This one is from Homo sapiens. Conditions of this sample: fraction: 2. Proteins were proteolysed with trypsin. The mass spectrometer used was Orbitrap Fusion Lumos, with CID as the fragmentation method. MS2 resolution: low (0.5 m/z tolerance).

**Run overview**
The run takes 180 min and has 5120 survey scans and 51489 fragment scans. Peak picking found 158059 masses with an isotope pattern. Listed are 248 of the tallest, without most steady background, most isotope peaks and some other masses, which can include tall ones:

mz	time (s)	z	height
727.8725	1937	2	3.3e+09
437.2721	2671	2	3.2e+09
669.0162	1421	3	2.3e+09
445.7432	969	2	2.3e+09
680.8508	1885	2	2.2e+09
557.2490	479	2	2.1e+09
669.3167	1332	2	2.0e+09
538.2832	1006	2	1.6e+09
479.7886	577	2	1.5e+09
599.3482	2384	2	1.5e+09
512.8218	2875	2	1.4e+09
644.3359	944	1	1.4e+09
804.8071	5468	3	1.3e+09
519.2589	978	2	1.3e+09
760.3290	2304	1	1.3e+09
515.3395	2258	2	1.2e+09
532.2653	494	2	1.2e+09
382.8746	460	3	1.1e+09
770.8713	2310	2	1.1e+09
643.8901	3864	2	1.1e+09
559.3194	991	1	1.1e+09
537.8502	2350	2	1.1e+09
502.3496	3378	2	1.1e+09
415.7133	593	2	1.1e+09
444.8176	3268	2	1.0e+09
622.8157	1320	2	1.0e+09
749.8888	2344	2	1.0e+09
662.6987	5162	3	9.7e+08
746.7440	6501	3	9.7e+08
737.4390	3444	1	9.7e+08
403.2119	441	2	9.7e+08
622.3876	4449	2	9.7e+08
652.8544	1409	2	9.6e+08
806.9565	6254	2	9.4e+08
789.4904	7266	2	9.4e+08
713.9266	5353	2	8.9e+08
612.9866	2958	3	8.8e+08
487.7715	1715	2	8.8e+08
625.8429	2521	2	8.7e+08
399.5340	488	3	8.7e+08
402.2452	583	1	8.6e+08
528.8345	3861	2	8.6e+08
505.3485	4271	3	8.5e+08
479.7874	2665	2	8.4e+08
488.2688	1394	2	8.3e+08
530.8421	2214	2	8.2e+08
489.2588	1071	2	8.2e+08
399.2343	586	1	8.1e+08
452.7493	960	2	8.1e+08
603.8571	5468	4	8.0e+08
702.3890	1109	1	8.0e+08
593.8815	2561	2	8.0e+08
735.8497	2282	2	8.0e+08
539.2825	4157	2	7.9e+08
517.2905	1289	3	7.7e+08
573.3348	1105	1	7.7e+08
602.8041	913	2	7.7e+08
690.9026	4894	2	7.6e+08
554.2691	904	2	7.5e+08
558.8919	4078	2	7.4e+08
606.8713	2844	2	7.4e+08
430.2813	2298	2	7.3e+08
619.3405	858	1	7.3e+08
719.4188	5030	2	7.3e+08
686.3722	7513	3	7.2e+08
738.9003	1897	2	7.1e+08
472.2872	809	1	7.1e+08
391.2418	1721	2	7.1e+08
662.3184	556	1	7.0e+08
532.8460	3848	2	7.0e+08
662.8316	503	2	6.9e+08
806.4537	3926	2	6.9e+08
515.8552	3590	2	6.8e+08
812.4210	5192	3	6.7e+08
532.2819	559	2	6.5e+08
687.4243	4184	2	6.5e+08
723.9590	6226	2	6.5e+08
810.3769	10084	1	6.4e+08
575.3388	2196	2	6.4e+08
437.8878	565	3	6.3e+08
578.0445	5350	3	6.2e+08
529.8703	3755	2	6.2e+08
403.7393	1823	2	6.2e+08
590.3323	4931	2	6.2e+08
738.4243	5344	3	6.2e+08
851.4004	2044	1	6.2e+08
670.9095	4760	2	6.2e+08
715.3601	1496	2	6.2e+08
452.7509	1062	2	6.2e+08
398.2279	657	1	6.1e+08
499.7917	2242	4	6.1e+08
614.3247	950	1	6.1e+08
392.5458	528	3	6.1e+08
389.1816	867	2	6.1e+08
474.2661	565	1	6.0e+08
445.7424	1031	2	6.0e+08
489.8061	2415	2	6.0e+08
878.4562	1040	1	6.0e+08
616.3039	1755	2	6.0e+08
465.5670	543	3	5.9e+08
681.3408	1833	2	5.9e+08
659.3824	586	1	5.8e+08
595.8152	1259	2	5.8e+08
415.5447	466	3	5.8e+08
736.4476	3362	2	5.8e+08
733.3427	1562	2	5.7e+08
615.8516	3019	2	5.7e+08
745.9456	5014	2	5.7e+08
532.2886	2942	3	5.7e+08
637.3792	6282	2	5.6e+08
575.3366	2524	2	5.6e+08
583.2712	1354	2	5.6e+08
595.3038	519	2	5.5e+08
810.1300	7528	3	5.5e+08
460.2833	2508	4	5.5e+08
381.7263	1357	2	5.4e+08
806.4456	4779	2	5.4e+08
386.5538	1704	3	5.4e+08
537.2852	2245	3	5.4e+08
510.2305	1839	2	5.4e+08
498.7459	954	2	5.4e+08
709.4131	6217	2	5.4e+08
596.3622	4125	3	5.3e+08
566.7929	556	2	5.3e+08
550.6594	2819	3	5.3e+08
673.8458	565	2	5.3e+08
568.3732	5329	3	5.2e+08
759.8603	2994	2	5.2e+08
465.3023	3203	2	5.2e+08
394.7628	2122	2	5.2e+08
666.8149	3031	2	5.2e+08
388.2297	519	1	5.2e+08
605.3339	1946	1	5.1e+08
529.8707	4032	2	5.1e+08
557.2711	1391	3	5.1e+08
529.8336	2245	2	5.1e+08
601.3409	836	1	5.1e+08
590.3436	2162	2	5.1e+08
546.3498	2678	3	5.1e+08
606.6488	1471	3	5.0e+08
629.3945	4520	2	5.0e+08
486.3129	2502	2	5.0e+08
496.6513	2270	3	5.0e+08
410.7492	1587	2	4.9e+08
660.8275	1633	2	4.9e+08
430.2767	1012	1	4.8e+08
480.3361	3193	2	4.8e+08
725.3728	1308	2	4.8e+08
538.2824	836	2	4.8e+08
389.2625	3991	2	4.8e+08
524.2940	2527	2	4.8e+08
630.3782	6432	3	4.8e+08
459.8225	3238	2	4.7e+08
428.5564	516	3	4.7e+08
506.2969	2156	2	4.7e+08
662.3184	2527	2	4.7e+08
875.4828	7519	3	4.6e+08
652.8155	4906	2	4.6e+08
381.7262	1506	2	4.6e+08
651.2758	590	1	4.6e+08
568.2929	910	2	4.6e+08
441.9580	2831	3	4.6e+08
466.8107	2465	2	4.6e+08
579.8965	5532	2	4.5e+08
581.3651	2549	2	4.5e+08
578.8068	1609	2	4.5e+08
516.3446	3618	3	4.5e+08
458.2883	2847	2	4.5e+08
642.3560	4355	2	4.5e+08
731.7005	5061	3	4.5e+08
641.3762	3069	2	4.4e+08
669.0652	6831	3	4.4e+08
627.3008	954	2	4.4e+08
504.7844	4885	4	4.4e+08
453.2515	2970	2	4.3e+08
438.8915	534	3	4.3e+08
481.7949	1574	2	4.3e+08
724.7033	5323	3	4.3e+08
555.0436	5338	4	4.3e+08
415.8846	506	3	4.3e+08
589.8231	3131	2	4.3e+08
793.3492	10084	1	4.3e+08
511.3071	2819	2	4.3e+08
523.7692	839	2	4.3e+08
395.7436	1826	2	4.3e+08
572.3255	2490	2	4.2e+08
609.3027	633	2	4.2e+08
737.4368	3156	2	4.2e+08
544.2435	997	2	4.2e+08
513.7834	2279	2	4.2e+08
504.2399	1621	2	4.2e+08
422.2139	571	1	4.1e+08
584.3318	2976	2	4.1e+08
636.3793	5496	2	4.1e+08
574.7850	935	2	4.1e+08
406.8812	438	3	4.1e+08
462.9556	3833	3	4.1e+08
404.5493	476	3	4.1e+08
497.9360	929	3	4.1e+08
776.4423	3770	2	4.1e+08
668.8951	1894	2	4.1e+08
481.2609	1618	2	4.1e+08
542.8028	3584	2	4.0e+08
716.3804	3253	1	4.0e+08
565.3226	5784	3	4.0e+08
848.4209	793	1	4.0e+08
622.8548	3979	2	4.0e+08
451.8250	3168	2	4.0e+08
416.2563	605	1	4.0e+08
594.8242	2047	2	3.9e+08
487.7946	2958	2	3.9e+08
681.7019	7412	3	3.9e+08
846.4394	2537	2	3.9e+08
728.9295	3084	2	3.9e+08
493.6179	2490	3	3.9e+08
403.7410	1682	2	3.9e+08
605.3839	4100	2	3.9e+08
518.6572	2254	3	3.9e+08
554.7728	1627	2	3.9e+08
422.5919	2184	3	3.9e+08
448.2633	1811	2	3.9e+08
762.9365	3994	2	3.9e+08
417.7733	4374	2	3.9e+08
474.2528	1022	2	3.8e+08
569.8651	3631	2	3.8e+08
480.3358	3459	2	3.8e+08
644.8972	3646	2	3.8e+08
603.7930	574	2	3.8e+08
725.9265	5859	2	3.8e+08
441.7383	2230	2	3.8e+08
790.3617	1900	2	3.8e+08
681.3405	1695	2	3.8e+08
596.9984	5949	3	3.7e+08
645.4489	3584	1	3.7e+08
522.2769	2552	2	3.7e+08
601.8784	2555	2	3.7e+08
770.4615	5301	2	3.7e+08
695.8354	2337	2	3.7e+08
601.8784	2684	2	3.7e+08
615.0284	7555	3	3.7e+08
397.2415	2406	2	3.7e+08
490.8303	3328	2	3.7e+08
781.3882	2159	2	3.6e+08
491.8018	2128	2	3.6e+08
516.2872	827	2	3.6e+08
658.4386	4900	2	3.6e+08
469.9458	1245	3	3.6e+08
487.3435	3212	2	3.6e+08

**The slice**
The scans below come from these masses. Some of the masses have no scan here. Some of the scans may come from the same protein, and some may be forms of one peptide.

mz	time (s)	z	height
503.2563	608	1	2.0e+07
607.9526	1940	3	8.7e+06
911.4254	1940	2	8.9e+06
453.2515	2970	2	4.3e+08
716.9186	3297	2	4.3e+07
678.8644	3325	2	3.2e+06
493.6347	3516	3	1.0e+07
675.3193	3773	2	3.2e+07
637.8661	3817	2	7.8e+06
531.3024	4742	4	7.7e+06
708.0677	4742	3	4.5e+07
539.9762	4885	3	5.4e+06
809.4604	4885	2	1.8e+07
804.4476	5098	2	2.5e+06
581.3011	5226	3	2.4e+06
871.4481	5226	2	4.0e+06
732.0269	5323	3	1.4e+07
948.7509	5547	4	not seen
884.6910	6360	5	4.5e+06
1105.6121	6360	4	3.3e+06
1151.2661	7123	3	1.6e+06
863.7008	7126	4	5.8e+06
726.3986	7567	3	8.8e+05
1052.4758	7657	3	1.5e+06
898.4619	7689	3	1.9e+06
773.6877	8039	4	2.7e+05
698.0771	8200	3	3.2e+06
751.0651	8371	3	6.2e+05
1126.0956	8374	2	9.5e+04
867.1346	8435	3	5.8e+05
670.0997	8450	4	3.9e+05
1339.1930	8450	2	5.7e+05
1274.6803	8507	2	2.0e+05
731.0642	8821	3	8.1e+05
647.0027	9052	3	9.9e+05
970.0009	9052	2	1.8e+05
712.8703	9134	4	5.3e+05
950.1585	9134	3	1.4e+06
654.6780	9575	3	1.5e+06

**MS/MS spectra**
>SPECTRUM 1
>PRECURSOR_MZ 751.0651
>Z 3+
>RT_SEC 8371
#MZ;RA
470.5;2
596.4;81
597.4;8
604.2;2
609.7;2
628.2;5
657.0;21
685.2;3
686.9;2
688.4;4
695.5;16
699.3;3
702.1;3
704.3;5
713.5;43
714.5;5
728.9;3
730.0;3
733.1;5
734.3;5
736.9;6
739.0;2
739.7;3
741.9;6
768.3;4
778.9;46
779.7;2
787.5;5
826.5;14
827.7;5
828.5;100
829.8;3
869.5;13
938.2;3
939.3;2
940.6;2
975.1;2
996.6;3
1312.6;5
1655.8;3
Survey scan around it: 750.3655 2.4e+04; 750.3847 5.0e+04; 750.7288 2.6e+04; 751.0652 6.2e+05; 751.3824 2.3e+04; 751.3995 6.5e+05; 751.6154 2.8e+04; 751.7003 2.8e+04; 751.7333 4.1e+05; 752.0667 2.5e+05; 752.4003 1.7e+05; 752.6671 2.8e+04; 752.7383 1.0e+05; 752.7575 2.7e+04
Assignment: [+229.1629]-YFDLTPSMAGIMVPPVQR
Reliability: highly likely, 90%
Explained peaks: {"470.5": "y8^2", "596.4": "y5", "597.4": "y5 M+1", "657.0": "b10^2", "695.5": "y6", "713.5": "b11^2", "768.3": "b4", "778.9": "b12^2", "826.5": "y7", "828.5": "b13^2", "869.5": "b5", "975.1": "b16^2", "996.6": "y9", "1312.6": "b10", "1655.8": "b13"}

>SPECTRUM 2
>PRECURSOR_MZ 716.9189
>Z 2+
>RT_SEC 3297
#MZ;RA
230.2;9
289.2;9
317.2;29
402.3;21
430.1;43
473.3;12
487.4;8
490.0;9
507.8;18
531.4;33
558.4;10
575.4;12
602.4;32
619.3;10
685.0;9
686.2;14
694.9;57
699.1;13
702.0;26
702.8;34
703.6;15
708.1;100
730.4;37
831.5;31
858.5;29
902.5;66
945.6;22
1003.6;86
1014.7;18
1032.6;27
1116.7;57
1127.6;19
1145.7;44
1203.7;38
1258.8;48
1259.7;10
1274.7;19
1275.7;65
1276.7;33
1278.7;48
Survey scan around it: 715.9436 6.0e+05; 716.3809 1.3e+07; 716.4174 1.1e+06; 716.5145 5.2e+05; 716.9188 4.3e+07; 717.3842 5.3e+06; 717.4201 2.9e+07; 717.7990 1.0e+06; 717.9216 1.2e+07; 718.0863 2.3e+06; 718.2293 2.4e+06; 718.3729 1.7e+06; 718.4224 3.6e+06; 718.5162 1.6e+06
Assignment: [+229.1629]-SLTAQQSSLIR
Reliability: almost certain, 99%
Explained peaks: {"289.2": "a1", "317.2": "b1", "402.3": "a2", "531.4": "b3", "558.4": "y5-NH3", "575.4": "y5", "602.4": "b4", "708.1": "precursor-H2O^2", "730.4": "b5", "831.5": "y7", "858.5": "b6", "902.5": "y8", "945.6": "b7", "1003.6": "y9", "1014.7": "b8-H2O", "1032.6": "b8", "1116.7": "y10", "1127.6": "b9-H2O", "1145.7": "b9", "1258.8": "b10", "1259.7": "b10 M+1"}

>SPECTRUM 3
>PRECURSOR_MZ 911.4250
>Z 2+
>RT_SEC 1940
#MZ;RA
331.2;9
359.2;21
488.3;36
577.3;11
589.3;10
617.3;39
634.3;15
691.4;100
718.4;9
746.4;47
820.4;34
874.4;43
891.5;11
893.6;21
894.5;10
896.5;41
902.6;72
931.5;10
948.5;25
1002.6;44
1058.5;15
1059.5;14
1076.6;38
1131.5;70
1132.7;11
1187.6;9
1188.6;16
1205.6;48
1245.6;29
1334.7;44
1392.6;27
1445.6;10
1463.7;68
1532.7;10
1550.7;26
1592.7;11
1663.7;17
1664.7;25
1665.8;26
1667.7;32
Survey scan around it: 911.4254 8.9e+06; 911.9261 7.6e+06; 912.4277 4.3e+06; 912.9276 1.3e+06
Assignment: [+229.1629]-EEEEQQEGGFASPR
Reliability: almost certain, 99%
Explained peaks: {"331.2": "a1", "359.2": "y3 or b1", "488.3": "b2", "577.3": "y5", "589.3": "a3", "617.3": "b3", "634.3": "y6", "691.4": "y7", "718.4": "a4", "746.4": "b4", "820.4": "y8", "874.4": "b5", "902.6": "precursor-H2O^2", "931.5": "y9-NH3", "948.5": "y9", "1002.6": "b6", "1058.5": "y10-H2O", "1076.6": "y10", "1131.5": "b7", "1132.7": "b7 M+1", "1187.6": "y11-H2O", "1188.6": "b8", "1205.6": "y11", "1245.6": "b9", "1334.7": "y12", "1392.6": "b10", "1445.6": "b11-H2O or y13-H2O", "1463.7": "y13", "1532.7": "b12-H2O", "1550.7": "b12"}

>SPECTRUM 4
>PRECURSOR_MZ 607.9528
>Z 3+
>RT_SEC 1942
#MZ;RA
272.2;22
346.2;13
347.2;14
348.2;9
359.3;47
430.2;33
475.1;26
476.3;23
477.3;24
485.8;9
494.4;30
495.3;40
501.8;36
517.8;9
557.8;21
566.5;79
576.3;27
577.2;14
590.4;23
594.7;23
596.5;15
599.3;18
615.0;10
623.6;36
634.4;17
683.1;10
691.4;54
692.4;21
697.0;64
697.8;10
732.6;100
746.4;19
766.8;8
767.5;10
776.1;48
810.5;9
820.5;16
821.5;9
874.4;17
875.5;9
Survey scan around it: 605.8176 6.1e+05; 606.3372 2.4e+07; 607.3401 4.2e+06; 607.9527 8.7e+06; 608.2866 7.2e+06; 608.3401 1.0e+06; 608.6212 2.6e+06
Same neutral mass as scan 3, at another charge and at about the same time. Shared peaks include scan 3's b4, b5, y6, y7 and y8.
Assignment: [+229.1629]-EEEEQQEGGFASPR
Reliability: almost certain, 99%
Explained peaks: {"272.2": "y2", "346.2": "y7^2", "359.3": "y3 or b1", "430.2": "y4", "501.8": "b6^2", "566.5": "b7^2", "599.3": "b3-H2O", "623.6": "b9^2", "634.4": "y6", "691.4": "y7", "692.4": "y7 M+1", "697.0": "b10^2", "732.6": "y13^2 or b11^2", "746.4": "b4", "776.1": "b12^2", "820.5": "y8", "821.5": "y8 M+1", "874.4": "b5", "875.5": "b5 M+1"}

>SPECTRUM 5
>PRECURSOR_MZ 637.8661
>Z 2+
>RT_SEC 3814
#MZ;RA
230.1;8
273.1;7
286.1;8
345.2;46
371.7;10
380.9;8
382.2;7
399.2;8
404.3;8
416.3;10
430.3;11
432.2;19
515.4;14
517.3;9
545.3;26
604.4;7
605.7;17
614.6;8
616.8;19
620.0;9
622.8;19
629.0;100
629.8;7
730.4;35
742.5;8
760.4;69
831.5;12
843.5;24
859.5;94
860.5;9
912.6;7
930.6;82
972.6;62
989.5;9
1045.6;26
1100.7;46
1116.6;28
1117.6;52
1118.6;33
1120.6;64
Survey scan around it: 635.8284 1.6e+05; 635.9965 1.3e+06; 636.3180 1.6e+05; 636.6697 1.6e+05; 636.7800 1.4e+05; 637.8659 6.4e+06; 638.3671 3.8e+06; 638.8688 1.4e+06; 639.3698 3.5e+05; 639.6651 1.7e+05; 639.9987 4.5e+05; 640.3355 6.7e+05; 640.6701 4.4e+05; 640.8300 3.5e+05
Assignment: [+229.1629]-DSLSQVLQR
Reliability: almost certain, 99%
Explained peaks: {"286.1": "y2-NH3", "345.2": "b1", "399.2": "y3-NH3", "404.3": "a2", "416.3": "y3", "432.2": "b2", "515.4": "y4", "517.3": "a3", "545.3": "b3", "604.4": "a4", "629.0": "precursor-H2O^2", "730.4": "y6", "742.5": "b5-H2O", "760.4": "b5", "831.5": "a6", "843.5": "y7", "859.5": "b6", "860.5": "b6 M+1", "912.6": "y8-H2O", "930.6": "y8", "972.6": "b7", "1100.7": "b8"}

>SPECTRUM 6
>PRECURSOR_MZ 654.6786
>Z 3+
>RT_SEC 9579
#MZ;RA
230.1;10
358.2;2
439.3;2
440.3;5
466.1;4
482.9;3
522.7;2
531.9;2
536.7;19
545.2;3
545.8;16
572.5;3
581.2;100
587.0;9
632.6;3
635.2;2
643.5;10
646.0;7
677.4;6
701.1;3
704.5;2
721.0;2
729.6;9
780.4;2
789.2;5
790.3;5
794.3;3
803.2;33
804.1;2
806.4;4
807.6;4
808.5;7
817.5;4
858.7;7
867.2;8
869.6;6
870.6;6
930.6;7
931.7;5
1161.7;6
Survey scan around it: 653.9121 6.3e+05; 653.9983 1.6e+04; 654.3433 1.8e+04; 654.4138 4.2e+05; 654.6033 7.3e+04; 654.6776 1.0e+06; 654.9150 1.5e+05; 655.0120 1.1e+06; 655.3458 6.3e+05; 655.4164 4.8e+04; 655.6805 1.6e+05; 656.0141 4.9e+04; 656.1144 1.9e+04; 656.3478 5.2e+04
Assignment: [+229.1629]-TMLELLNQLDGFQPN
Reliability: highly likely, 90%
Explained peaks: {"230.1": "y2", "358.2": "y3", "522.7": "b7^2", "545.2": "y5-NH3", "587.0": "b8^2", "643.5": "b9^2", "677.4": "y6", "701.1": "b10^2", "704.5": "b4", "729.6": "b11^2", "803.2": "b12^2", "817.5": "b5", "867.2": "b13^2", "930.6": "b6", "931.7": "b6 M+1"}

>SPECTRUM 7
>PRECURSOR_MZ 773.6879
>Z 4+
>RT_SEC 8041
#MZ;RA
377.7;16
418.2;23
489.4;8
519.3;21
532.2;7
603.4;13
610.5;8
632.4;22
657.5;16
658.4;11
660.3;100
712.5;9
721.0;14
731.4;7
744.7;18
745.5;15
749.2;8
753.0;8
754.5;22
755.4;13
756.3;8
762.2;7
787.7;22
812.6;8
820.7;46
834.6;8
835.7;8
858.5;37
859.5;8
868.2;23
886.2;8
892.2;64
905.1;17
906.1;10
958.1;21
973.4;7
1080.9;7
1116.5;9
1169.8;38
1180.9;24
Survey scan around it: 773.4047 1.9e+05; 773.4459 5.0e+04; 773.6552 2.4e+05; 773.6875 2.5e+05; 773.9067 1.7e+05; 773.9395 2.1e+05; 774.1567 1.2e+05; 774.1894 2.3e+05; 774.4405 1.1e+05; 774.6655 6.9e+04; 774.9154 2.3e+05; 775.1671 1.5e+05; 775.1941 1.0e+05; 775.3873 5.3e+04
Assignment: [+229.1629]-GSEIEDLVLLDEESRPVNLPPALK[+229.1629]
Reliability: highly likely, 90%
Explained peaks: {"377.7": "y5^2", "489.4": "y2", "657.5": "y4", "754.5": "y5", "755.4": "y5 M+1", "958.1": "b15^2", "973.4": "b7", "1080.9": "y8", "1169.8": "b19^2"}

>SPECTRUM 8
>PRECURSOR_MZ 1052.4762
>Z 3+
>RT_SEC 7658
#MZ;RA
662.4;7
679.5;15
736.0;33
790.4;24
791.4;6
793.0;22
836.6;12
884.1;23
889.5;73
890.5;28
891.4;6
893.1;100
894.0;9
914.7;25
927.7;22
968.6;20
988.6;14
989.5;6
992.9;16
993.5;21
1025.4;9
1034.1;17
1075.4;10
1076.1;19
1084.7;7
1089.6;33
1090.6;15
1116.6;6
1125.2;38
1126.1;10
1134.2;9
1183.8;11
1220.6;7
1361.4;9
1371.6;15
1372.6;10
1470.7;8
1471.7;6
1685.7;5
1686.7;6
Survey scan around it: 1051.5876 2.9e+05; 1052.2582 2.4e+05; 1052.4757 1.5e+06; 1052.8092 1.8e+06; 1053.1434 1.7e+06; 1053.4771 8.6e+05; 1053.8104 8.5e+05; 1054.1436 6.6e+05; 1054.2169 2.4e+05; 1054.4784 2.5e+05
Assignment: [+229.1629]-M[+15.9949]GFC[+57.0215]TDREDINSLC[+47.9847]MTVVQNLMER
Reliability: highly likely, 90%
Explained peaks: {"662.4": "y5", "679.5": "b9^2", "736.0": "b10^2", "790.4": "y6", "791.4": "y6 M+1", "793.0": "b11^2", "836.6": "b12^2", "884.1": "b13-H2O^2", "889.5": "y7", "890.5": "y7 M+1", "893.1": "b13^2", "968.6": "b14^2", "988.6": "y8", "989.5": "y8 M+1", "1034.1": "b15^2", "1075.4": "b16-H2O^2", "1084.7": "b16^2", "1089.6": "y9", "1090.6": "y9 M+1", "1125.2": "b17-H2O^2", "1134.2": "b17^2", "1183.8": "b18^2", "1220.6": "y10", "1361.4": "b21^2", "1371.6": "y11", "1372.6": "y11 M+1", "1470.7": "b10", "1471.7": "b10 M+1", "1685.7": "y14", "1686.7": "y14 M+1"}

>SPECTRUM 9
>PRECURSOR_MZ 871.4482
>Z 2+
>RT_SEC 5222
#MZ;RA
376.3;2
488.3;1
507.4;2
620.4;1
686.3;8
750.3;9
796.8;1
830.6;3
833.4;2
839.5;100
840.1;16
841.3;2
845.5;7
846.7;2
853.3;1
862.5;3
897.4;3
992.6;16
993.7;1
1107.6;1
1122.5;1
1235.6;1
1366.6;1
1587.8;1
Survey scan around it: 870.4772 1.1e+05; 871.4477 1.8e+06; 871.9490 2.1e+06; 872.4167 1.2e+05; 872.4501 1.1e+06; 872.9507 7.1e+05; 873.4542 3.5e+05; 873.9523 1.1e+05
Assignment: [+229.1629]-EEM[+15.9949]DFPQLMK[+229.1629]
Reliability: almost certain, 99%
Explained peaks: {"376.3": "y1", "488.3": "b2", "507.4": "y2", "620.4": "y3", "750.3": "b4", "845.5": "y5", "846.7": "y5 M+1", "862.5": "precursor-H2O^2", "897.4": "b5", "992.6": "y6", "993.7": "y6 M+1", "1122.5": "b7", "1235.6": "b8"}

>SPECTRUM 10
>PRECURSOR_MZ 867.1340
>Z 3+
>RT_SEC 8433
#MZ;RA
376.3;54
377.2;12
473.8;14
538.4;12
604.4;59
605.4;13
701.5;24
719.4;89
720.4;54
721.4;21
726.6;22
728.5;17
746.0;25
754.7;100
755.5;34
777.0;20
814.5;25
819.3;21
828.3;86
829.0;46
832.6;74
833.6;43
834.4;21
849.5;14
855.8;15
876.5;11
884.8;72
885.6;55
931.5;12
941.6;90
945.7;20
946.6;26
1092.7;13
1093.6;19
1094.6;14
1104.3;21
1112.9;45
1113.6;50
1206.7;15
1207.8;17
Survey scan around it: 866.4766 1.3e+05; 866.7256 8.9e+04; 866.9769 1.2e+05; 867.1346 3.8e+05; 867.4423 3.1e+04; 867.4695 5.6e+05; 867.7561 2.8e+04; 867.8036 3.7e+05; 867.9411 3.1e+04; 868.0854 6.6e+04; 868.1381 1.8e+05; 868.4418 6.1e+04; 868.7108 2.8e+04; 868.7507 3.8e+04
Assignment: no peptide assigned

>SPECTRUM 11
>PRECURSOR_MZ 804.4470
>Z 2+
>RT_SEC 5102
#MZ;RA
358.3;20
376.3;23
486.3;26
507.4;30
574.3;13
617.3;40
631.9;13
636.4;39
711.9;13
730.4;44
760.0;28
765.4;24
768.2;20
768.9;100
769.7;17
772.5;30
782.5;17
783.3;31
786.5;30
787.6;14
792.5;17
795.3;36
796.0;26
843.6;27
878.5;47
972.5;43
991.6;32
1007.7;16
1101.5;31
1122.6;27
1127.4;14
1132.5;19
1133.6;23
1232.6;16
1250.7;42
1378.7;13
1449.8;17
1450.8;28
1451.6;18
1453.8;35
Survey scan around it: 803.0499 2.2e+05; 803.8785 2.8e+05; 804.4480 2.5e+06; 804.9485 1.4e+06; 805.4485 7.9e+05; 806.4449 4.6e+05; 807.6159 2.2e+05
Assignment: [+229.1629]-QQMILEEMK[+229.1629]
Reliability: almost certain, 99%
Explained peaks: {"358.3": "b1 or y1-H2O", "376.3": "y1", "486.3": "b2", "507.4": "y2", "617.3": "b3", "636.4": "y3", "730.4": "b4", "765.4": "y4", "795.3": "precursor-H2O^2", "843.6": "b5", "878.5": "y5", "972.5": "b6", "991.6": "y6", "1101.5": "b7", "1122.6": "y7", "1232.6": "b8", "1250.7": "y8"}

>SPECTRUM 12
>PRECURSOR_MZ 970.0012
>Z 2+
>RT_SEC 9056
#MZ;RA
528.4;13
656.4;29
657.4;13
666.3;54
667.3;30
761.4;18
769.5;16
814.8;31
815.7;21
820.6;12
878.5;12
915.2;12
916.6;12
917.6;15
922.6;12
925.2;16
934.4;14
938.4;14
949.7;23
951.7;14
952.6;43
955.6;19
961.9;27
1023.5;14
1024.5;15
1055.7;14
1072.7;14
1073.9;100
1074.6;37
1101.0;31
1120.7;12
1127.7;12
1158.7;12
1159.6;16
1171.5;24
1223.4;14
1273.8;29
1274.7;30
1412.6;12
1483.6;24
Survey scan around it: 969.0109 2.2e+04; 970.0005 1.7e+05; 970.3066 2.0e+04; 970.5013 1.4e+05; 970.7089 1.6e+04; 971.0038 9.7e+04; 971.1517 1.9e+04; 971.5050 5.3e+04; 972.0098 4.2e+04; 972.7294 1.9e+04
Assignment: [+229.1629]-NLAQIFLEDFC[+57.0215]SPR
Reliability: highly likely, 90%
Explained peaks: {"528.4": "b3", "656.4": "b4", "657.4": "b4 M+1", "666.3": "y5", "667.3": "y5 M+1", "769.5": "b5", "916.6": "b6", "1023.5": "y8", "1158.7": "b8", "1273.8": "b9"}

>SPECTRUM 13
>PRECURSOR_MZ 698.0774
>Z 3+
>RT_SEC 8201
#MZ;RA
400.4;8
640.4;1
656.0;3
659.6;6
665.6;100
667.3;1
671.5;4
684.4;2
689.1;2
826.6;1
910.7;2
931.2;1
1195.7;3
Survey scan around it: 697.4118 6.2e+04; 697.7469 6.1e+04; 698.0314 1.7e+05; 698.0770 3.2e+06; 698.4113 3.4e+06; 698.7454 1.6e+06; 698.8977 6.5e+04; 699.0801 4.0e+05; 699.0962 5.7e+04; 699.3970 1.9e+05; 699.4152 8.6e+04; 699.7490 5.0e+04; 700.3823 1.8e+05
Assignment: [+229.1629]-IILDLISES[+79.9663]PIK[+229.1629]GR
Reliability: more likely than not, 70%
Other possibilities: [+229.1629]-IILDLIS[+79.9663]ESPIK[+229.1629]GR [less likely, 15%]; other [less likely, 15%]
Explained peaks (top candidate): {"400.4": "y5^2", "656.0": "y10-H3PO4^2", "665.6": "precursor-H3PO4^3", "1195.7": "b9-H3PO4"}

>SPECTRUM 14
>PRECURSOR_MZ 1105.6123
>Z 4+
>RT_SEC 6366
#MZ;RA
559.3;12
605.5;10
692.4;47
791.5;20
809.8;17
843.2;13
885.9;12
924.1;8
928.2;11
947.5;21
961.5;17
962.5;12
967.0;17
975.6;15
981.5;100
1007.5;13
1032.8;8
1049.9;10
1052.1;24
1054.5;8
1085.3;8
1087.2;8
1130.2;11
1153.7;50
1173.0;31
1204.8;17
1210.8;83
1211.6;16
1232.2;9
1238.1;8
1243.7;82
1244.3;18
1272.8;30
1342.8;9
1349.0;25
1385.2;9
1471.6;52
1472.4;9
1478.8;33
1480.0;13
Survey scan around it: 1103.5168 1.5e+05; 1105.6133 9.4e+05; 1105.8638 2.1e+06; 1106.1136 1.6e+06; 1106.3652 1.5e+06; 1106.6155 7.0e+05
Assignment: [+229.1629]-TLDAEVVEK[+229.1629]PAK[+229.1629]EETVVENATPDYAAGLVSTQK[+229.1629]
Reliability: highly likely, 90%
Explained peaks: {"559.3": "b3", "605.5": "y3", "692.4": "y4", "791.5": "y5", "885.9": "b18^3", "924.1": "b19^3", "947.5": "y16^2", "961.5": "y7", "962.5": "y7 M+1", "981.5": "b21^3", "1049.9": "b13^2", "1052.1": "b23^3", "1130.2": "b25^3", "1153.7": "b26^3", "1173.0": "b27^3", "1210.8": "b28^3", "1243.7": "b29^3", "1349.0": "b32^3", "1385.2": "b19^2", "1471.6": "b21^2", "1478.8": "y12"}

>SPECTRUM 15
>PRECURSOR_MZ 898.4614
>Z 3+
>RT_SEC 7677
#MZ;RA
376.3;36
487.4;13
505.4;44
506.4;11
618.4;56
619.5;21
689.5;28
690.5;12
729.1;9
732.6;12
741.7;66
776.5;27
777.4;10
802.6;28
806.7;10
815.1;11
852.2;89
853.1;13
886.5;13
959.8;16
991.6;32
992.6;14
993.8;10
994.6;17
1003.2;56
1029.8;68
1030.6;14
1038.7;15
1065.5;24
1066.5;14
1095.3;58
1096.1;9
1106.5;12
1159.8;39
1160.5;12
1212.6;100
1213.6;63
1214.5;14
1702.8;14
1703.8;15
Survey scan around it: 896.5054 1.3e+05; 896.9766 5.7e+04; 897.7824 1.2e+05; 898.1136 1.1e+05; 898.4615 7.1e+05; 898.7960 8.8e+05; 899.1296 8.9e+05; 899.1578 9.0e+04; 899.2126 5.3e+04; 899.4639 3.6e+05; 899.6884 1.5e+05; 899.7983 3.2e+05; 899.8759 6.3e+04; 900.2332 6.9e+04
Assignment: [+229.1629]-LGVENC[+57.0215]YFPM[+15.9949]FVSQSALEK[+229.1629]
Reliability: almost certain, 99%
Explained peaks: {"376.3": "y1", "487.4": "y2-H2O or y7-H2O^2", "505.4": "y2", "506.4": "y2 M+1", "618.4": "y3", "689.5": "y4", "690.5": "y4 M+1", "729.1": "b10^2", "732.6": "y11-H2O^2", "741.7": "y11^2", "776.5": "y5", "777.4": "y5 M+1", "802.6": "b11^2", "815.1": "y12^2", "852.2": "b12^2", "886.5": "y6-H2O or b13-H2O^2", "959.8": "b14^2", "991.6": "y7", "992.6": "y7 M+1", "1003.2": "b15^2", "1029.8": "b16-H2O^2", "1038.7": "b16^2", "1065.5": "b7", "1066.5": "b7 M+1", "1095.3": "b17^2", "1159.8": "b18^2", "1212.6": "b8", "1213.6": "b8 M+1", "1702.8": "b12", "1703.8": "b12 M+1"}

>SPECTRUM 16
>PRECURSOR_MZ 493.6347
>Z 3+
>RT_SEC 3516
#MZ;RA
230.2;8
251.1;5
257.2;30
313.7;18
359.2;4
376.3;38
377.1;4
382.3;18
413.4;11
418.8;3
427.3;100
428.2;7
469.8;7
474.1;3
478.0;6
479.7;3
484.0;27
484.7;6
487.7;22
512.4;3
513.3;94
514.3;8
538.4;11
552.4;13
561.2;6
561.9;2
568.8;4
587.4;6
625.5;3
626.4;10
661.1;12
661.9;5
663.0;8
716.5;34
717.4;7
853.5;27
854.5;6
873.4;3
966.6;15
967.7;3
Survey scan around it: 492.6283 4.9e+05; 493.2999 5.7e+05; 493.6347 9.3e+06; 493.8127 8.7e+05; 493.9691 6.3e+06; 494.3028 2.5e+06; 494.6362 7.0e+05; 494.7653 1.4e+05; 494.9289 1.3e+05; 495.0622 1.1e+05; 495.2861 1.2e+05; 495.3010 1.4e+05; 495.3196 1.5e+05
Assignment: [+229.1629]-ILMEHIHK[+229.1629]
Reliability: almost certain, 99%
Explained peaks: {"257.2": "y2^2", "313.7": "y3^2", "376.3": "y1", "382.3": "y4^2", "427.3": "b5^2", "484.0": "b6^2", "487.7": "precursor-H2O^3", "512.4": "y6^2", "513.3": "y2", "514.3": "y2 M+1", "552.4": "b7^2", "568.8": "y7^2", "587.4": "b3", "626.4": "y3", "716.5": "b4", "717.4": "b4 M+1", "853.5": "b5", "854.5": "b5 M+1", "966.6": "b6", "967.7": "b6 M+1"}

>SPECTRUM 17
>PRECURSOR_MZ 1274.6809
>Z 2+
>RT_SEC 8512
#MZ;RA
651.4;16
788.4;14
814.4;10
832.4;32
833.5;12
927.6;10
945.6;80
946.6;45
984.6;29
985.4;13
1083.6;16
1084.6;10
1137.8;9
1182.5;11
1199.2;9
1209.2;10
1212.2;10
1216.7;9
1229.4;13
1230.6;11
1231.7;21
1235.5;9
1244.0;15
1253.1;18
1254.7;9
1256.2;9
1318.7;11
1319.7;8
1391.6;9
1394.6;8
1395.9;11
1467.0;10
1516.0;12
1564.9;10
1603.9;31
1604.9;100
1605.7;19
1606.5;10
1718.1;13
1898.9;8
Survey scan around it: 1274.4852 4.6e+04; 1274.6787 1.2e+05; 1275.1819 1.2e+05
Assignment: [+229.1629]-QSGGTTALPLYFVGLYC[+57.0215]DK[+229.1629]
Reliability: highly likely, 90%
Explained peaks: {"651.4": "y3", "814.4": "y4 or b7-H2O", "832.4": "b7", "833.5": "b7 M+1", "927.6": "y5 or b8-H2O", "945.6": "b8", "946.6": "b8 M+1", "984.6": "y6", "985.4": "y6 M+1", "1083.6": "y7", "1084.6": "y7 M+1", "1137.8": "b10-H2O", "1318.7": "b11", "1319.7": "b11 M+1", "1564.9": "b13", "1603.9": "y11", "1604.9": "b14-NH3", "1605.7": "b14-NH3 M+1", "1718.1": "b15-NH3"}

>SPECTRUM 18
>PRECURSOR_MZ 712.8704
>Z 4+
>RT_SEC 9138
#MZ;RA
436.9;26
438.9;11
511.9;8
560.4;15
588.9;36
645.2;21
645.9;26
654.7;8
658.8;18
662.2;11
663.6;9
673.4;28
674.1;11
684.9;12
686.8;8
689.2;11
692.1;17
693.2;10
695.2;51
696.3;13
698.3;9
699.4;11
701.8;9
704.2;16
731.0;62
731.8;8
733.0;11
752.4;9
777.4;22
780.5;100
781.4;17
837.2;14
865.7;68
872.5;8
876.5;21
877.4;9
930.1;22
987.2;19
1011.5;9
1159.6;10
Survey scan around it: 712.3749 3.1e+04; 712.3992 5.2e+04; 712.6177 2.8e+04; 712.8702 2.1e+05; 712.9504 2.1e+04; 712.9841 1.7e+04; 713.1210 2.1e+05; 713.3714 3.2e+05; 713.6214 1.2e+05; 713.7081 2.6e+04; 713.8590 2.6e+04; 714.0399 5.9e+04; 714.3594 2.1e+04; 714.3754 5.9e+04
Assignment: [+229.1629]-LTWFVNEGLVDGWDDPRFPTVR
Reliability: almost certain, 99%
Explained peaks: {"436.9": "y7^2", "588.9": "b8^2", "673.4": "y11^2", "731.0": "y12^2", "752.4": "b11^2", "777.4": "b4", "780.5": "y13^2", "837.2": "y14^2", "865.7": "y15^2", "872.5": "y7", "876.5": "b5", "877.4": "b5 M+1", "930.1": "y16^2", "987.2": "y17^2", "1159.6": "b8-NH3"}

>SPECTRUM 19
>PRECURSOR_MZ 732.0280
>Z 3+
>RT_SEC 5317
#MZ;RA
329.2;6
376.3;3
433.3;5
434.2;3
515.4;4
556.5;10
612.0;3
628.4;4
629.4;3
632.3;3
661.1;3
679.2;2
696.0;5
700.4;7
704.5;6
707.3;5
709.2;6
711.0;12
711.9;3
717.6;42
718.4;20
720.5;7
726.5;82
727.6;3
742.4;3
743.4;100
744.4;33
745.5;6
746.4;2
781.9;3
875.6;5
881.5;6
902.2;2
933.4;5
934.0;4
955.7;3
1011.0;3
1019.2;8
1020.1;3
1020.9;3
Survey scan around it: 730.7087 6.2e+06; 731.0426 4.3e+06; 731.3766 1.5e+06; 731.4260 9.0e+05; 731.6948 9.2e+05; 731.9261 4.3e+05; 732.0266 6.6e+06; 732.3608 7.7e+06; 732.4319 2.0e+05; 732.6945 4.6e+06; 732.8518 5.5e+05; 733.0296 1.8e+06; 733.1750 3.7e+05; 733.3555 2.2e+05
Assignment: [+229.1629]-VWLDPNETNEIANANSR plus a sodium ion in place of a proton (+21.982 Da), site not determined
Reliability: highly likely, 90%
Explained peaks: {"329.2": "b1", "376.3": "y3", "515.4": "b2", "556.5": "y10^2", "628.4": "b3", "632.3": "y6", "726.5": "y13^2", "743.4": "b4", "744.4": "b4 M+1", "781.9": "b11^2", "933.4": "y16^2"}

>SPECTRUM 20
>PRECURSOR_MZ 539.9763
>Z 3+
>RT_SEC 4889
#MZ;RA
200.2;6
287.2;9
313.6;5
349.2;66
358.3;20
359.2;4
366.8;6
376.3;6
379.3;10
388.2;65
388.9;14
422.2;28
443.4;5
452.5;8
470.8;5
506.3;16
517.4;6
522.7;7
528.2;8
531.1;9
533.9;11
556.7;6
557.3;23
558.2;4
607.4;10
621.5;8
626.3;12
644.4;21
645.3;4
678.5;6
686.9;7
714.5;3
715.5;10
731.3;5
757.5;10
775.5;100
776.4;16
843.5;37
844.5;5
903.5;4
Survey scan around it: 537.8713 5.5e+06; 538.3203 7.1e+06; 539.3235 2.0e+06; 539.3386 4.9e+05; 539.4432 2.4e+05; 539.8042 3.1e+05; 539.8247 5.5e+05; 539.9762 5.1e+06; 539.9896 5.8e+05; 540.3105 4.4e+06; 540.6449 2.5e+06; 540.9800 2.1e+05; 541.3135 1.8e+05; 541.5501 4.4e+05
Assignment: [+229.1629]-EVVSAQPATFLAR
Reliability: almost certain, 99%
Explained peaks: {"358.3": "b5^2", "379.3": "y7-H2O^2", "388.2": "y7^2", "422.2": "b6^2", "443.4": "y8-H2O^2", "452.5": "y8^2", "470.8": "b7^2", "506.3": "y4", "531.1": "y10^2", "533.9": "precursor-H2O^3", "557.3": "b3", "558.2": "b3 M+1", "607.4": "y5", "626.3": "b4-H2O", "644.4": "b4", "645.3": "b4 M+1", "678.5": "y6", "686.9": "b11^2", "715.5": "b5", "757.5": "y7-H2O", "775.5": "y7", "776.4": "y7 M+1", "843.5": "b6", "844.5": "b6 M+1", "903.5": "y8"}

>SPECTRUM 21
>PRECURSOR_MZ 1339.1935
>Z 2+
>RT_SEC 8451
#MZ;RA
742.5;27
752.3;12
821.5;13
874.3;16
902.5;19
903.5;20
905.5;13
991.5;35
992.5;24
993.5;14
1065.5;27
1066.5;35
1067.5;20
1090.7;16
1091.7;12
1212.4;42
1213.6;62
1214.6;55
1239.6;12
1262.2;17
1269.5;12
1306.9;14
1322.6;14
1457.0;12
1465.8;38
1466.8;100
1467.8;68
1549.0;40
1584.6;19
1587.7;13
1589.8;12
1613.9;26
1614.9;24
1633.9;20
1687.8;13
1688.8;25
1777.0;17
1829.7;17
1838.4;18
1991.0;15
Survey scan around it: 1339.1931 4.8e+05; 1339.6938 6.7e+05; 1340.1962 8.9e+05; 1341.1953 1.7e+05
Compared with scan 15, the neutral mass is about 15.99 Da lighter. Recurring here: that scan's b7, b8 and y7.
Assignment: [+229.1629]-LGVENC[+57.0215]YFPMFVSQSALEK[+229.1629]
Reliability: highly likely, 90%
Explained peaks: {"742.5": "b5", "902.5": "b6", "991.5": "y7", "992.5": "y7 M+1", "1065.5": "b7", "1090.7": "y8", "1091.7": "y8 M+1", "1212.4": "b8", "1465.8": "y11", "1587.7": "b11"}

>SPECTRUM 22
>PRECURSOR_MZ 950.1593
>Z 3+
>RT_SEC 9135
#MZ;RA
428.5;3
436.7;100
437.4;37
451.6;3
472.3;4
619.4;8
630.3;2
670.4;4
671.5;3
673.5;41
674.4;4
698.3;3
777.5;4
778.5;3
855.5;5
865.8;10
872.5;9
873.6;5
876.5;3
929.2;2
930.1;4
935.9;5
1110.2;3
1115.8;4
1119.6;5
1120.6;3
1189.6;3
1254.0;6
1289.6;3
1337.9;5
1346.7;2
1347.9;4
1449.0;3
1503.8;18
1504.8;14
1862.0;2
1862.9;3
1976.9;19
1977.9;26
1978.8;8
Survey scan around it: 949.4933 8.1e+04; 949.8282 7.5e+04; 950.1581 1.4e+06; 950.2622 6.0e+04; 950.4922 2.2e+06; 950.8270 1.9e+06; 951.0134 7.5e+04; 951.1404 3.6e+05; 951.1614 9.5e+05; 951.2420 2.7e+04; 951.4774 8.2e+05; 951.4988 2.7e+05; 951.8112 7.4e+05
Same neutral mass as scan 18, at another charge and at about the same time. The peaks in common include scan 18's b4, b5, y7, y7^2, y11^2, y15^2 and y16^2.
Assignment: [+229.1629]-LTWFVNEGLVDGWDDPRFPTVR
Reliability: almost certain, 99%
Explained peaks: {"436.7": "y7^2", "472.3": "y4", "619.4": "y5", "630.3": "b3", "673.5": "y11^2", "777.5": "b4", "855.5": "y7-NH3", "865.8": "y15^2", "872.5": "y7", "873.6": "y7 M+1", "876.5": "b5", "930.1": "y16^2", "1110.2": "y19^2", "1115.8": "b17^2", "1119.6": "b7", "1120.6": "b7 M+1", "1289.6": "b9", "1337.9": "b21^2", "1503.8": "b11", "1504.8": "b11 M+1", "1862.0": "b14", "1862.9": "b14 M+1", "1976.9": "b15", "1977.9": "b15 M+1"}

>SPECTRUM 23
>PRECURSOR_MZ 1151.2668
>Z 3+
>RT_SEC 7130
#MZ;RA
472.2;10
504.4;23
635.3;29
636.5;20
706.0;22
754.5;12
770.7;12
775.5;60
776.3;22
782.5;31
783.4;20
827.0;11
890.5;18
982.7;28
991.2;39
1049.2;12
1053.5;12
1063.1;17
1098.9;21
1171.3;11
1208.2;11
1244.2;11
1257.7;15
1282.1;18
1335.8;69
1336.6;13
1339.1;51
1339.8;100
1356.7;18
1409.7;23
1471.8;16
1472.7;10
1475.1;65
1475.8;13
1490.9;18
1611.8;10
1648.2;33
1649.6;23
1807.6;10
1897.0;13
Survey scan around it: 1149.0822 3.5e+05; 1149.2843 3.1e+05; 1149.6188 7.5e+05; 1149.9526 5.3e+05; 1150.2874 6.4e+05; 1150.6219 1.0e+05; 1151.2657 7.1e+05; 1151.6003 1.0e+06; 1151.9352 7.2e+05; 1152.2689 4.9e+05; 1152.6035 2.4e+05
Assignment: [+229.1629]-EIYFPSQYVDQAELEK[+229.1629]YDGVDAGK[+229.1629]
Reliability: almost certain, 99%
Explained peaks: {"472.2": "b2", "504.4": "y3", "635.3": "b3", "706.0": "y9^2", "754.5": "a4", "770.7": "y10^2", "775.5": "y6", "776.3": "y6 M+1", "782.5": "b4", "783.4": "b4 M+1", "827.0": "y11^2 or b12-H2O^2", "890.5": "y7", "991.2": "y14^2", "1053.5": "y8", "1257.7": "b8", "1282.1": "b17^2", "1335.8": "y20^2", "1339.1": "b18^2", "1356.7": "b9", "1409.7": "y21^2", "1471.8": "b10", "1472.7": "b10 M+1", "1475.1": "b21^2", "1490.9": "y22^2"}

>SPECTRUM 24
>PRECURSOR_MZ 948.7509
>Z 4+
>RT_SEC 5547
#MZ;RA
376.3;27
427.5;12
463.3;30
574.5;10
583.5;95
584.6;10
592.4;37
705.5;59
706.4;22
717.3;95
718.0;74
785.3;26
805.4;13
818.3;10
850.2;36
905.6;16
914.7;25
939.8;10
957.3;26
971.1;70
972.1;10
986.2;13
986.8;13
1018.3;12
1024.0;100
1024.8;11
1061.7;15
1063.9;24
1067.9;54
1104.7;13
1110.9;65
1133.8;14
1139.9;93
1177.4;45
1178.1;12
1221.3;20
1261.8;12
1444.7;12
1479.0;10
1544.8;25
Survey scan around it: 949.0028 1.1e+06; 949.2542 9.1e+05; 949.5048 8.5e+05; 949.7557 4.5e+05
Assignment: [+229.1629]-TGQEYK[+229.1629]PGNPPAEIGQN[+0.9840]ISSNSSASILESK[+229.1629]
Reliability: about even, 40%
Other possibilities: [+229.1629]-TGQEYK[+229.1629]PGN[+0.9840]PPAEIGQNISSNSSASILESK[+229.1629] [less likely, 20%]; [+229.1629]-TGQEYK[+229.1629]PGNPPAEIGQNISSN[+0.9840]SSASILESK[+229.1629] [less likely, 10%]; [+229.1629]-TGQEYK[+229.1629]PGNPPAEIGQ[+0.9840]NISSNSSASILESK[+229.1629] [less likely, 10%]; other [less likely, 20%]
Explained peaks (top candidate): {"376.3": "y1", "463.3": "y2", "574.5": "b6-H2O^2 or y3-H2O", "583.5": "b6^2", "592.4": "y3", "705.5": "y4", "706.4": "y4 M+1", "717.3": "b9^2", "850.2": "b12^2", "905.6": "y6", "914.7": "b13^2", "971.1": "b14^2", "1063.9": "b16^2", "1177.4": "b18^2", "1221.3": "b19^2", "1444.7": "b24^2", "1479.0": "b25-H2O^2"}

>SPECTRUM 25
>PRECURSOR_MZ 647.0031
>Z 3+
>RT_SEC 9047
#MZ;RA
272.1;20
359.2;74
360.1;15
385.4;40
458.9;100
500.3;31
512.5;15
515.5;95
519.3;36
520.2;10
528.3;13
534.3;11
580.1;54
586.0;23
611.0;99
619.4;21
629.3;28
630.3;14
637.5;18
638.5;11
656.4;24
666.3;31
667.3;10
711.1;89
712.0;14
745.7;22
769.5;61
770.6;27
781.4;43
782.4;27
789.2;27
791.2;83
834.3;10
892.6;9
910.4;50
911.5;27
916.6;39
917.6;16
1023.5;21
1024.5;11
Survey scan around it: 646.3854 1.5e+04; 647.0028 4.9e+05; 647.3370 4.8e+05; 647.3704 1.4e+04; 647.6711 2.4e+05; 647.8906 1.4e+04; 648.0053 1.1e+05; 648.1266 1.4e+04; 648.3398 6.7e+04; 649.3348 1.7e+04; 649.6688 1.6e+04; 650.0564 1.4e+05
Same neutral mass as scan 12, in a different charge state and at about the same time. Shared peaks include that scan's b3, b4, b5, b6, y5 and y8.
Assignment: [+229.1629]-NLAQIFLEDFC[+57.0215]SPR
Reliability: almost certain, 99%
Explained peaks: {"272.1": "y2", "359.2": "y3", "360.1": "y3 M+1", "500.3": "a3", "512.5": "y8^2", "515.5": "b7^2", "519.3": "y4", "520.2": "y4 M+1", "528.3": "b3", "580.1": "b8^2", "586.0": "y9^2", "637.5": "b9^2", "656.4": "b4", "666.3": "y5", "667.3": "y5 M+1", "711.1": "b10^2", "769.5": "b5", "770.6": "b5 M+1", "781.4": "y6", "782.4": "y6 M+1", "791.2": "b11^2", "834.3": "b12^2", "910.4": "y7", "911.5": "y7 M+1", "916.6": "b6", "917.6": "b6 M+1", "1023.5": "y8", "1024.5": "y8 M+1"}

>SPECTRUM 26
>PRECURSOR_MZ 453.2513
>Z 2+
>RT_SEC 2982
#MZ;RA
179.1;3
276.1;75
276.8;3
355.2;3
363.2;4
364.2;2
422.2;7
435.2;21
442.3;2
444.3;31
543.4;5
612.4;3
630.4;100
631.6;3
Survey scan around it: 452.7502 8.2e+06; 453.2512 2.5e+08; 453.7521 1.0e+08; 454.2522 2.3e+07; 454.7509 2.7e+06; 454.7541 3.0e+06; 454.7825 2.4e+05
Assignment: unknown

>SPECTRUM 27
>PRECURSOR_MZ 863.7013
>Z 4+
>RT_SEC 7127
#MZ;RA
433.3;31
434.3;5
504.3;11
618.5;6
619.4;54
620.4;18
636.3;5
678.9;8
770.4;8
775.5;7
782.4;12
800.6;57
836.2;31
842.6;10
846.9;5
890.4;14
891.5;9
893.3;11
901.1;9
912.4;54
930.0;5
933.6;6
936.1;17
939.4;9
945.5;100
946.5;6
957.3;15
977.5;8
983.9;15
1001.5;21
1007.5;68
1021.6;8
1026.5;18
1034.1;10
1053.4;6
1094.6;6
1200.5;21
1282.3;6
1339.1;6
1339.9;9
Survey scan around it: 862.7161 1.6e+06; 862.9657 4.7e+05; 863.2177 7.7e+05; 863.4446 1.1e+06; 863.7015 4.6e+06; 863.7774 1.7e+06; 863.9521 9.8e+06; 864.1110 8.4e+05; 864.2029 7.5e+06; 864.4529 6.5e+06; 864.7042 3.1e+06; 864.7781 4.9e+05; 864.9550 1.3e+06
The same neutral mass as scan 23, in a different charge state and at about the same time. The peaks in common include scan 23's b4, b18^2, y3, y6, y7, y8 and y10^2.
Assignment: [+229.1629]-EIYFPSQYVDQAELEK[+229.1629]YDGVDAGK[+229.1629]
Reliability: almost certain, 99%
Explained peaks: {"433.3": "y2", "434.3": "y2 M+1", "504.3": "y3", "618.5": "y13^3", "619.4": "y4", "620.4": "y4 M+1", "678.9": "b9^2", "770.4": "y10^2", "775.5": "y6", "782.4": "b4", "800.6": "b11^2", "836.2": "b12^2", "890.4": "y7", "957.3": "b14^2", "1021.6": "b15^2", "1053.4": "y8", "1094.6": "b7", "1200.5": "b16^2", "1339.1": "b18^2"}

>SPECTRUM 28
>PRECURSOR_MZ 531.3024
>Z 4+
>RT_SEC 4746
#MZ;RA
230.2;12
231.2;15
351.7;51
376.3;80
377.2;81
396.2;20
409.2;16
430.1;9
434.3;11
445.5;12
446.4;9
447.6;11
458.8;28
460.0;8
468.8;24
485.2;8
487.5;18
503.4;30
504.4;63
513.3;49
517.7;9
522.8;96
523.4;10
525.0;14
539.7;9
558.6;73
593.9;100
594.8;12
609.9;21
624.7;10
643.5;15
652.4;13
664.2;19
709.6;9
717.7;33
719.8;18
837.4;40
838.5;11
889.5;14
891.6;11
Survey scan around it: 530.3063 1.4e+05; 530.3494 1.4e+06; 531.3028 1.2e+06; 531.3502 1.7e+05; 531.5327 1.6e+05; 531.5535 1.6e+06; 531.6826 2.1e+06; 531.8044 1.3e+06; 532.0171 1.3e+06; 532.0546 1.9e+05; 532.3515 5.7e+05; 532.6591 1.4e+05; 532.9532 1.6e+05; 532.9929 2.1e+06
Assignment: [+229.1629]-SLYDEVAAQGEVVRK[+229.1629]
Reliability: almost certain, 99%
Explained peaks: {"376.3": "y1", "430.1": "b2 or y5^2", "458.8": "y6^2", "504.4": "b7^2", "522.8": "y7^2", "539.7": "b8^2", "558.6": "y8^2", "593.9": "y9^2", "643.5": "y10^2", "837.4": "b5", "838.5": "b5 M+1"}

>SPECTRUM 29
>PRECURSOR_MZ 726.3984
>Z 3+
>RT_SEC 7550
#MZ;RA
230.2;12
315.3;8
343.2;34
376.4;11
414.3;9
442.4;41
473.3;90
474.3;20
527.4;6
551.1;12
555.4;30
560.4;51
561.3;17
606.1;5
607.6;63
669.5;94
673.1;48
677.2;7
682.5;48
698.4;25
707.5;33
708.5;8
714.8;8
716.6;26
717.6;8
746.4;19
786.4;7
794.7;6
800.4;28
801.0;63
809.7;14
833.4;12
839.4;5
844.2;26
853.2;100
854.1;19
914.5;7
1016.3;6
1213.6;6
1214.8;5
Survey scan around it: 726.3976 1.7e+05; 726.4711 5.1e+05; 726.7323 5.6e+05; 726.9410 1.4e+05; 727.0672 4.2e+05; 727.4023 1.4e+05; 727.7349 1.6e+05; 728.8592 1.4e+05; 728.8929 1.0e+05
Assignment: [+229.1629]-QLPAFQEGIMSWSPK[+229.1629]
Reliability: almost certain, 99%
Explained peaks: {"376.4": "y1", "473.3": "y2", "474.3": "y2 M+1", "551.1": "b8^2", "560.4": "y3", "561.3": "y3 M+1", "607.6": "b9^2", "673.1": "b10^2", "707.5": "b11-H2O^2", "716.6": "b11^2", "746.4": "y4", "786.4": "b5", "800.4": "b12-H2O^2", "809.7": "b12^2", "833.4": "y5", "844.2": "b13-H2O^2", "853.2": "b13^2", "914.5": "b6", "1213.6": "b9"}

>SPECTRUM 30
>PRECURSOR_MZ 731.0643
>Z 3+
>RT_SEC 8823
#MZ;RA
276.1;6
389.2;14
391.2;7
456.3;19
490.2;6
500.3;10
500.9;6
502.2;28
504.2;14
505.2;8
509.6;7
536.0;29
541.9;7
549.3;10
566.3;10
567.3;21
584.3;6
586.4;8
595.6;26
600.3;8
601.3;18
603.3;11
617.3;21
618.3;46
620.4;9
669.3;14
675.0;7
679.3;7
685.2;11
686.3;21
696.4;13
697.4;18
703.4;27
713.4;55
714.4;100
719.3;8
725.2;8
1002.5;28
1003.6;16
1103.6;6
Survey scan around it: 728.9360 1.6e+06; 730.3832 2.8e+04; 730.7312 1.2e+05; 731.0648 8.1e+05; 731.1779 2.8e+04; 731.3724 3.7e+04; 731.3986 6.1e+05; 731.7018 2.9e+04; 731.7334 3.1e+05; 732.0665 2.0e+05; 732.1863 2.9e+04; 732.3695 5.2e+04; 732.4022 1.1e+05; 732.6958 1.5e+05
Assignment: [+229.1629]-SFLPELTATPVVQC[+57.0215]MLR
Reliability: about even, 60%
Other possibilities: other [about even, 40%]
Explained peaks: {"502.2": "y8^2", "536.0": "b8-H2O^2", "549.3": "a3", "586.4": "b9-H2O^2", "595.6": "b9^2", "725.2": "precursor-H2O^3", "1002.5": "y8", "1003.6": "y8 M+1", "1103.6": "y9"}

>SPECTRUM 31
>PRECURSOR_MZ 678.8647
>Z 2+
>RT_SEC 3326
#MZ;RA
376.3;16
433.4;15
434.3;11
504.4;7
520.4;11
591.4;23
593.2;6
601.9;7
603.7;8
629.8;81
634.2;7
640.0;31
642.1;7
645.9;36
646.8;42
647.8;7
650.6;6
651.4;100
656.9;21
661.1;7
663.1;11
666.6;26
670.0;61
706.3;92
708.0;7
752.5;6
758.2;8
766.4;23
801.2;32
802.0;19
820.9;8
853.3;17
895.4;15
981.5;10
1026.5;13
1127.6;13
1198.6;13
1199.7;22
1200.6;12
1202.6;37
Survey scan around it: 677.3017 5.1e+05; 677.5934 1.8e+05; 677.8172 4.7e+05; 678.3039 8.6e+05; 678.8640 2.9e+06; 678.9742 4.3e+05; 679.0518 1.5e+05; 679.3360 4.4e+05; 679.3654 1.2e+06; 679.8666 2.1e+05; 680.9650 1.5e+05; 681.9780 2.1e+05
Assignment: [+229.1629]-TMEDFQK[+229.1629]
Reliability: almost certain, 99%
Explained peaks: {"376.3": "y1", "504.4": "y2", "591.4": "b3", "651.4": "y3", "670.0": "precursor-H2O^2", "706.3": "b4", "766.4": "y4", "853.3": "b5", "895.4": "y5", "981.5": "b6", "1026.5": "y6"}

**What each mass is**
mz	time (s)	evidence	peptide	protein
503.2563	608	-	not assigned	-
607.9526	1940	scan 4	[+229.1629]-EEEEQQEGGFASPR	UHRF1
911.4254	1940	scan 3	[+229.1629]-EEEEQQEGGFASPR	UHRF1
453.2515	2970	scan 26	not assigned	-
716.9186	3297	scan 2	[+229.1629]-SLTAQQSSLIR	UHRF1
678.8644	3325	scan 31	[+229.1629]-TMEDFQK[+229.1629]	EPRS1
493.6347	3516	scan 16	[+229.1629]-ILMEHIHK[+229.1629]	RPL19
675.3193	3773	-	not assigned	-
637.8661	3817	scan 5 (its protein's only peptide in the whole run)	[+229.1629]-DSLSQVLQR	BLOC1S5 (rests on one peptide)
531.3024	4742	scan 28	[+229.1629]-SLYDEVAAQGEVVRK[+229.1629]	EPRS1
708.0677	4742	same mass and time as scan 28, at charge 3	[+229.1629]-SLYDEVAAQGEVVRK[+229.1629]	EPRS1
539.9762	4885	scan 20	[+229.1629]-EVVSAQPATFLAR	GRN
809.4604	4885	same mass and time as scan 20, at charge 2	[+229.1629]-EVVSAQPATFLAR	GRN
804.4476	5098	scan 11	[+229.1629]-QQMILEEMK[+229.1629]	BAZ2A
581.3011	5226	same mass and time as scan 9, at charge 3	[+229.1629]-EEM[+15.9949]DFPQLMK[+229.1629]	EIF3D
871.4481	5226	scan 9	[+229.1629]-EEM[+15.9949]DFPQLMK[+229.1629]	EIF3D
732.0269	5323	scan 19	[+229.1629]-VWLDPNETNEIANANSR and a sodium ion in place of a proton (+21.982 Da), position not fixed by the fragments	RPL19
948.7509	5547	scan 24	[+229.1629]-TGQEYK[+229.1629]PGNPPAEIGQN[+0.9840]ISSNSSASILESK[+229.1629] (only a guess)	EPRS1, if the peptide is right
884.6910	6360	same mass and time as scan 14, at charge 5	[+229.1629]-TLDAEVVEK[+229.1629]PAK[+229.1629]EETVVENATPDYAAGLVSTQK[+229.1629]	NELFA
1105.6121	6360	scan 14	[+229.1629]-TLDAEVVEK[+229.1629]PAK[+229.1629]EETVVENATPDYAAGLVSTQK[+229.1629]	NELFA
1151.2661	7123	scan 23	[+229.1629]-EIYFPSQYVDQAELEK[+229.1629]YDGVDAGK[+229.1629]	HMGCS1
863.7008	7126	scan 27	[+229.1629]-EIYFPSQYVDQAELEK[+229.1629]YDGVDAGK[+229.1629]	HMGCS1
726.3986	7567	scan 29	[+229.1629]-QLPAFQEGIMSWSPK[+229.1629]	BAZ2A
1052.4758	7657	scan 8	[+229.1629]-M[+15.9949]GFC[+57.0215]TDREDINSLC[+47.9847]MTVVQNLMER	HMGCS1
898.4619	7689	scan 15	[+229.1629]-LGVENC[+57.0215]YFPM[+15.9949]FVSQSALEK[+229.1629]	EPRS1
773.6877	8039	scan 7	[+229.1629]-GSEIEDLVLLDEESRPVNLPPALK[+229.1629]	CDKN2AIP
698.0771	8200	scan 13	[+229.1629]-IILDLISES[+79.9663]PIK[+229.1629]GR (site uncertain)	HNRNPK
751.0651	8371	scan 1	[+229.1629]-YFDLTPSMAGIMVPPVQR	NBEAL2
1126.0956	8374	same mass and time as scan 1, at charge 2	[+229.1629]-YFDLTPSMAGIMVPPVQR	NBEAL2
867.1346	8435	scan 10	not assigned	-
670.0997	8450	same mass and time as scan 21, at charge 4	[+229.1629]-LGVENC[+57.0215]YFPMFVSQSALEK[+229.1629]	EPRS1
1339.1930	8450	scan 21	[+229.1629]-LGVENC[+57.0215]YFPMFVSQSALEK[+229.1629]	EPRS1
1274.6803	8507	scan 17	[+229.1629]-QSGGTTALPLYFVGLYC[+57.0215]DK[+229.1629]	MRPL44
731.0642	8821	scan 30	[+229.1629]-SFLPELTATPVVQC[+57.0215]MLR (uncertain)	ARMC7, if the peptide is right
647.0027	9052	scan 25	[+229.1629]-NLAQIFLEDFC[+57.0215]SPR	ARMC7
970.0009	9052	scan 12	[+229.1629]-NLAQIFLEDFC[+57.0215]SPR	ARMC7
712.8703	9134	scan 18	[+229.1629]-LTWFVNEGLVDGWDDPRFPTVR	EPRS1
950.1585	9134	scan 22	[+229.1629]-LTWFVNEGLVDGWDDPRFPTVR	EPRS1
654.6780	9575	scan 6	[+229.1629]-TMLELLNQLDGFQPN	PSMC3

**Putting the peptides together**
- Scans 2, 3 and 4: 2 peptides of E3 ubiquitin-protein ligase UHRF1 (UHRF1, Q96T88). These scans cover residues 628-641 and 675-685 of its 793 residues.
- Scans 8, 23 and 27: 2 peptides of Hydroxymethylglutaryl-CoA synthase, cytoplasmic (HMGCS1, Q01581). These scans cover residues 23-46 and 56-79 of its 520 residues.
- Scans 11 and 29: 2 peptides of Bromodomain adjacent to zinc finger domain protein 2A (BAZ2A, Q9UIF9). These scans cover residues 813-821 and 1493-1507 of its 1905 residues.
- Scans 15, 18, 21, 22, 28 and 31: 4 peptides of Bifunctional glutamate/proline--tRNA ligase (EPRS1, P07814). These scans cover residues 438-459, 825-839, 1071-1089 and 1429-1435 of its 1512 residues. Scan 24 may belong here too.
- Scans 16 and 19: 2 peptides of Large ribosomal subunit protein eL19 (RPL19, P84098). These scans cover residues 22-38 and 137-144 of its 196 residues.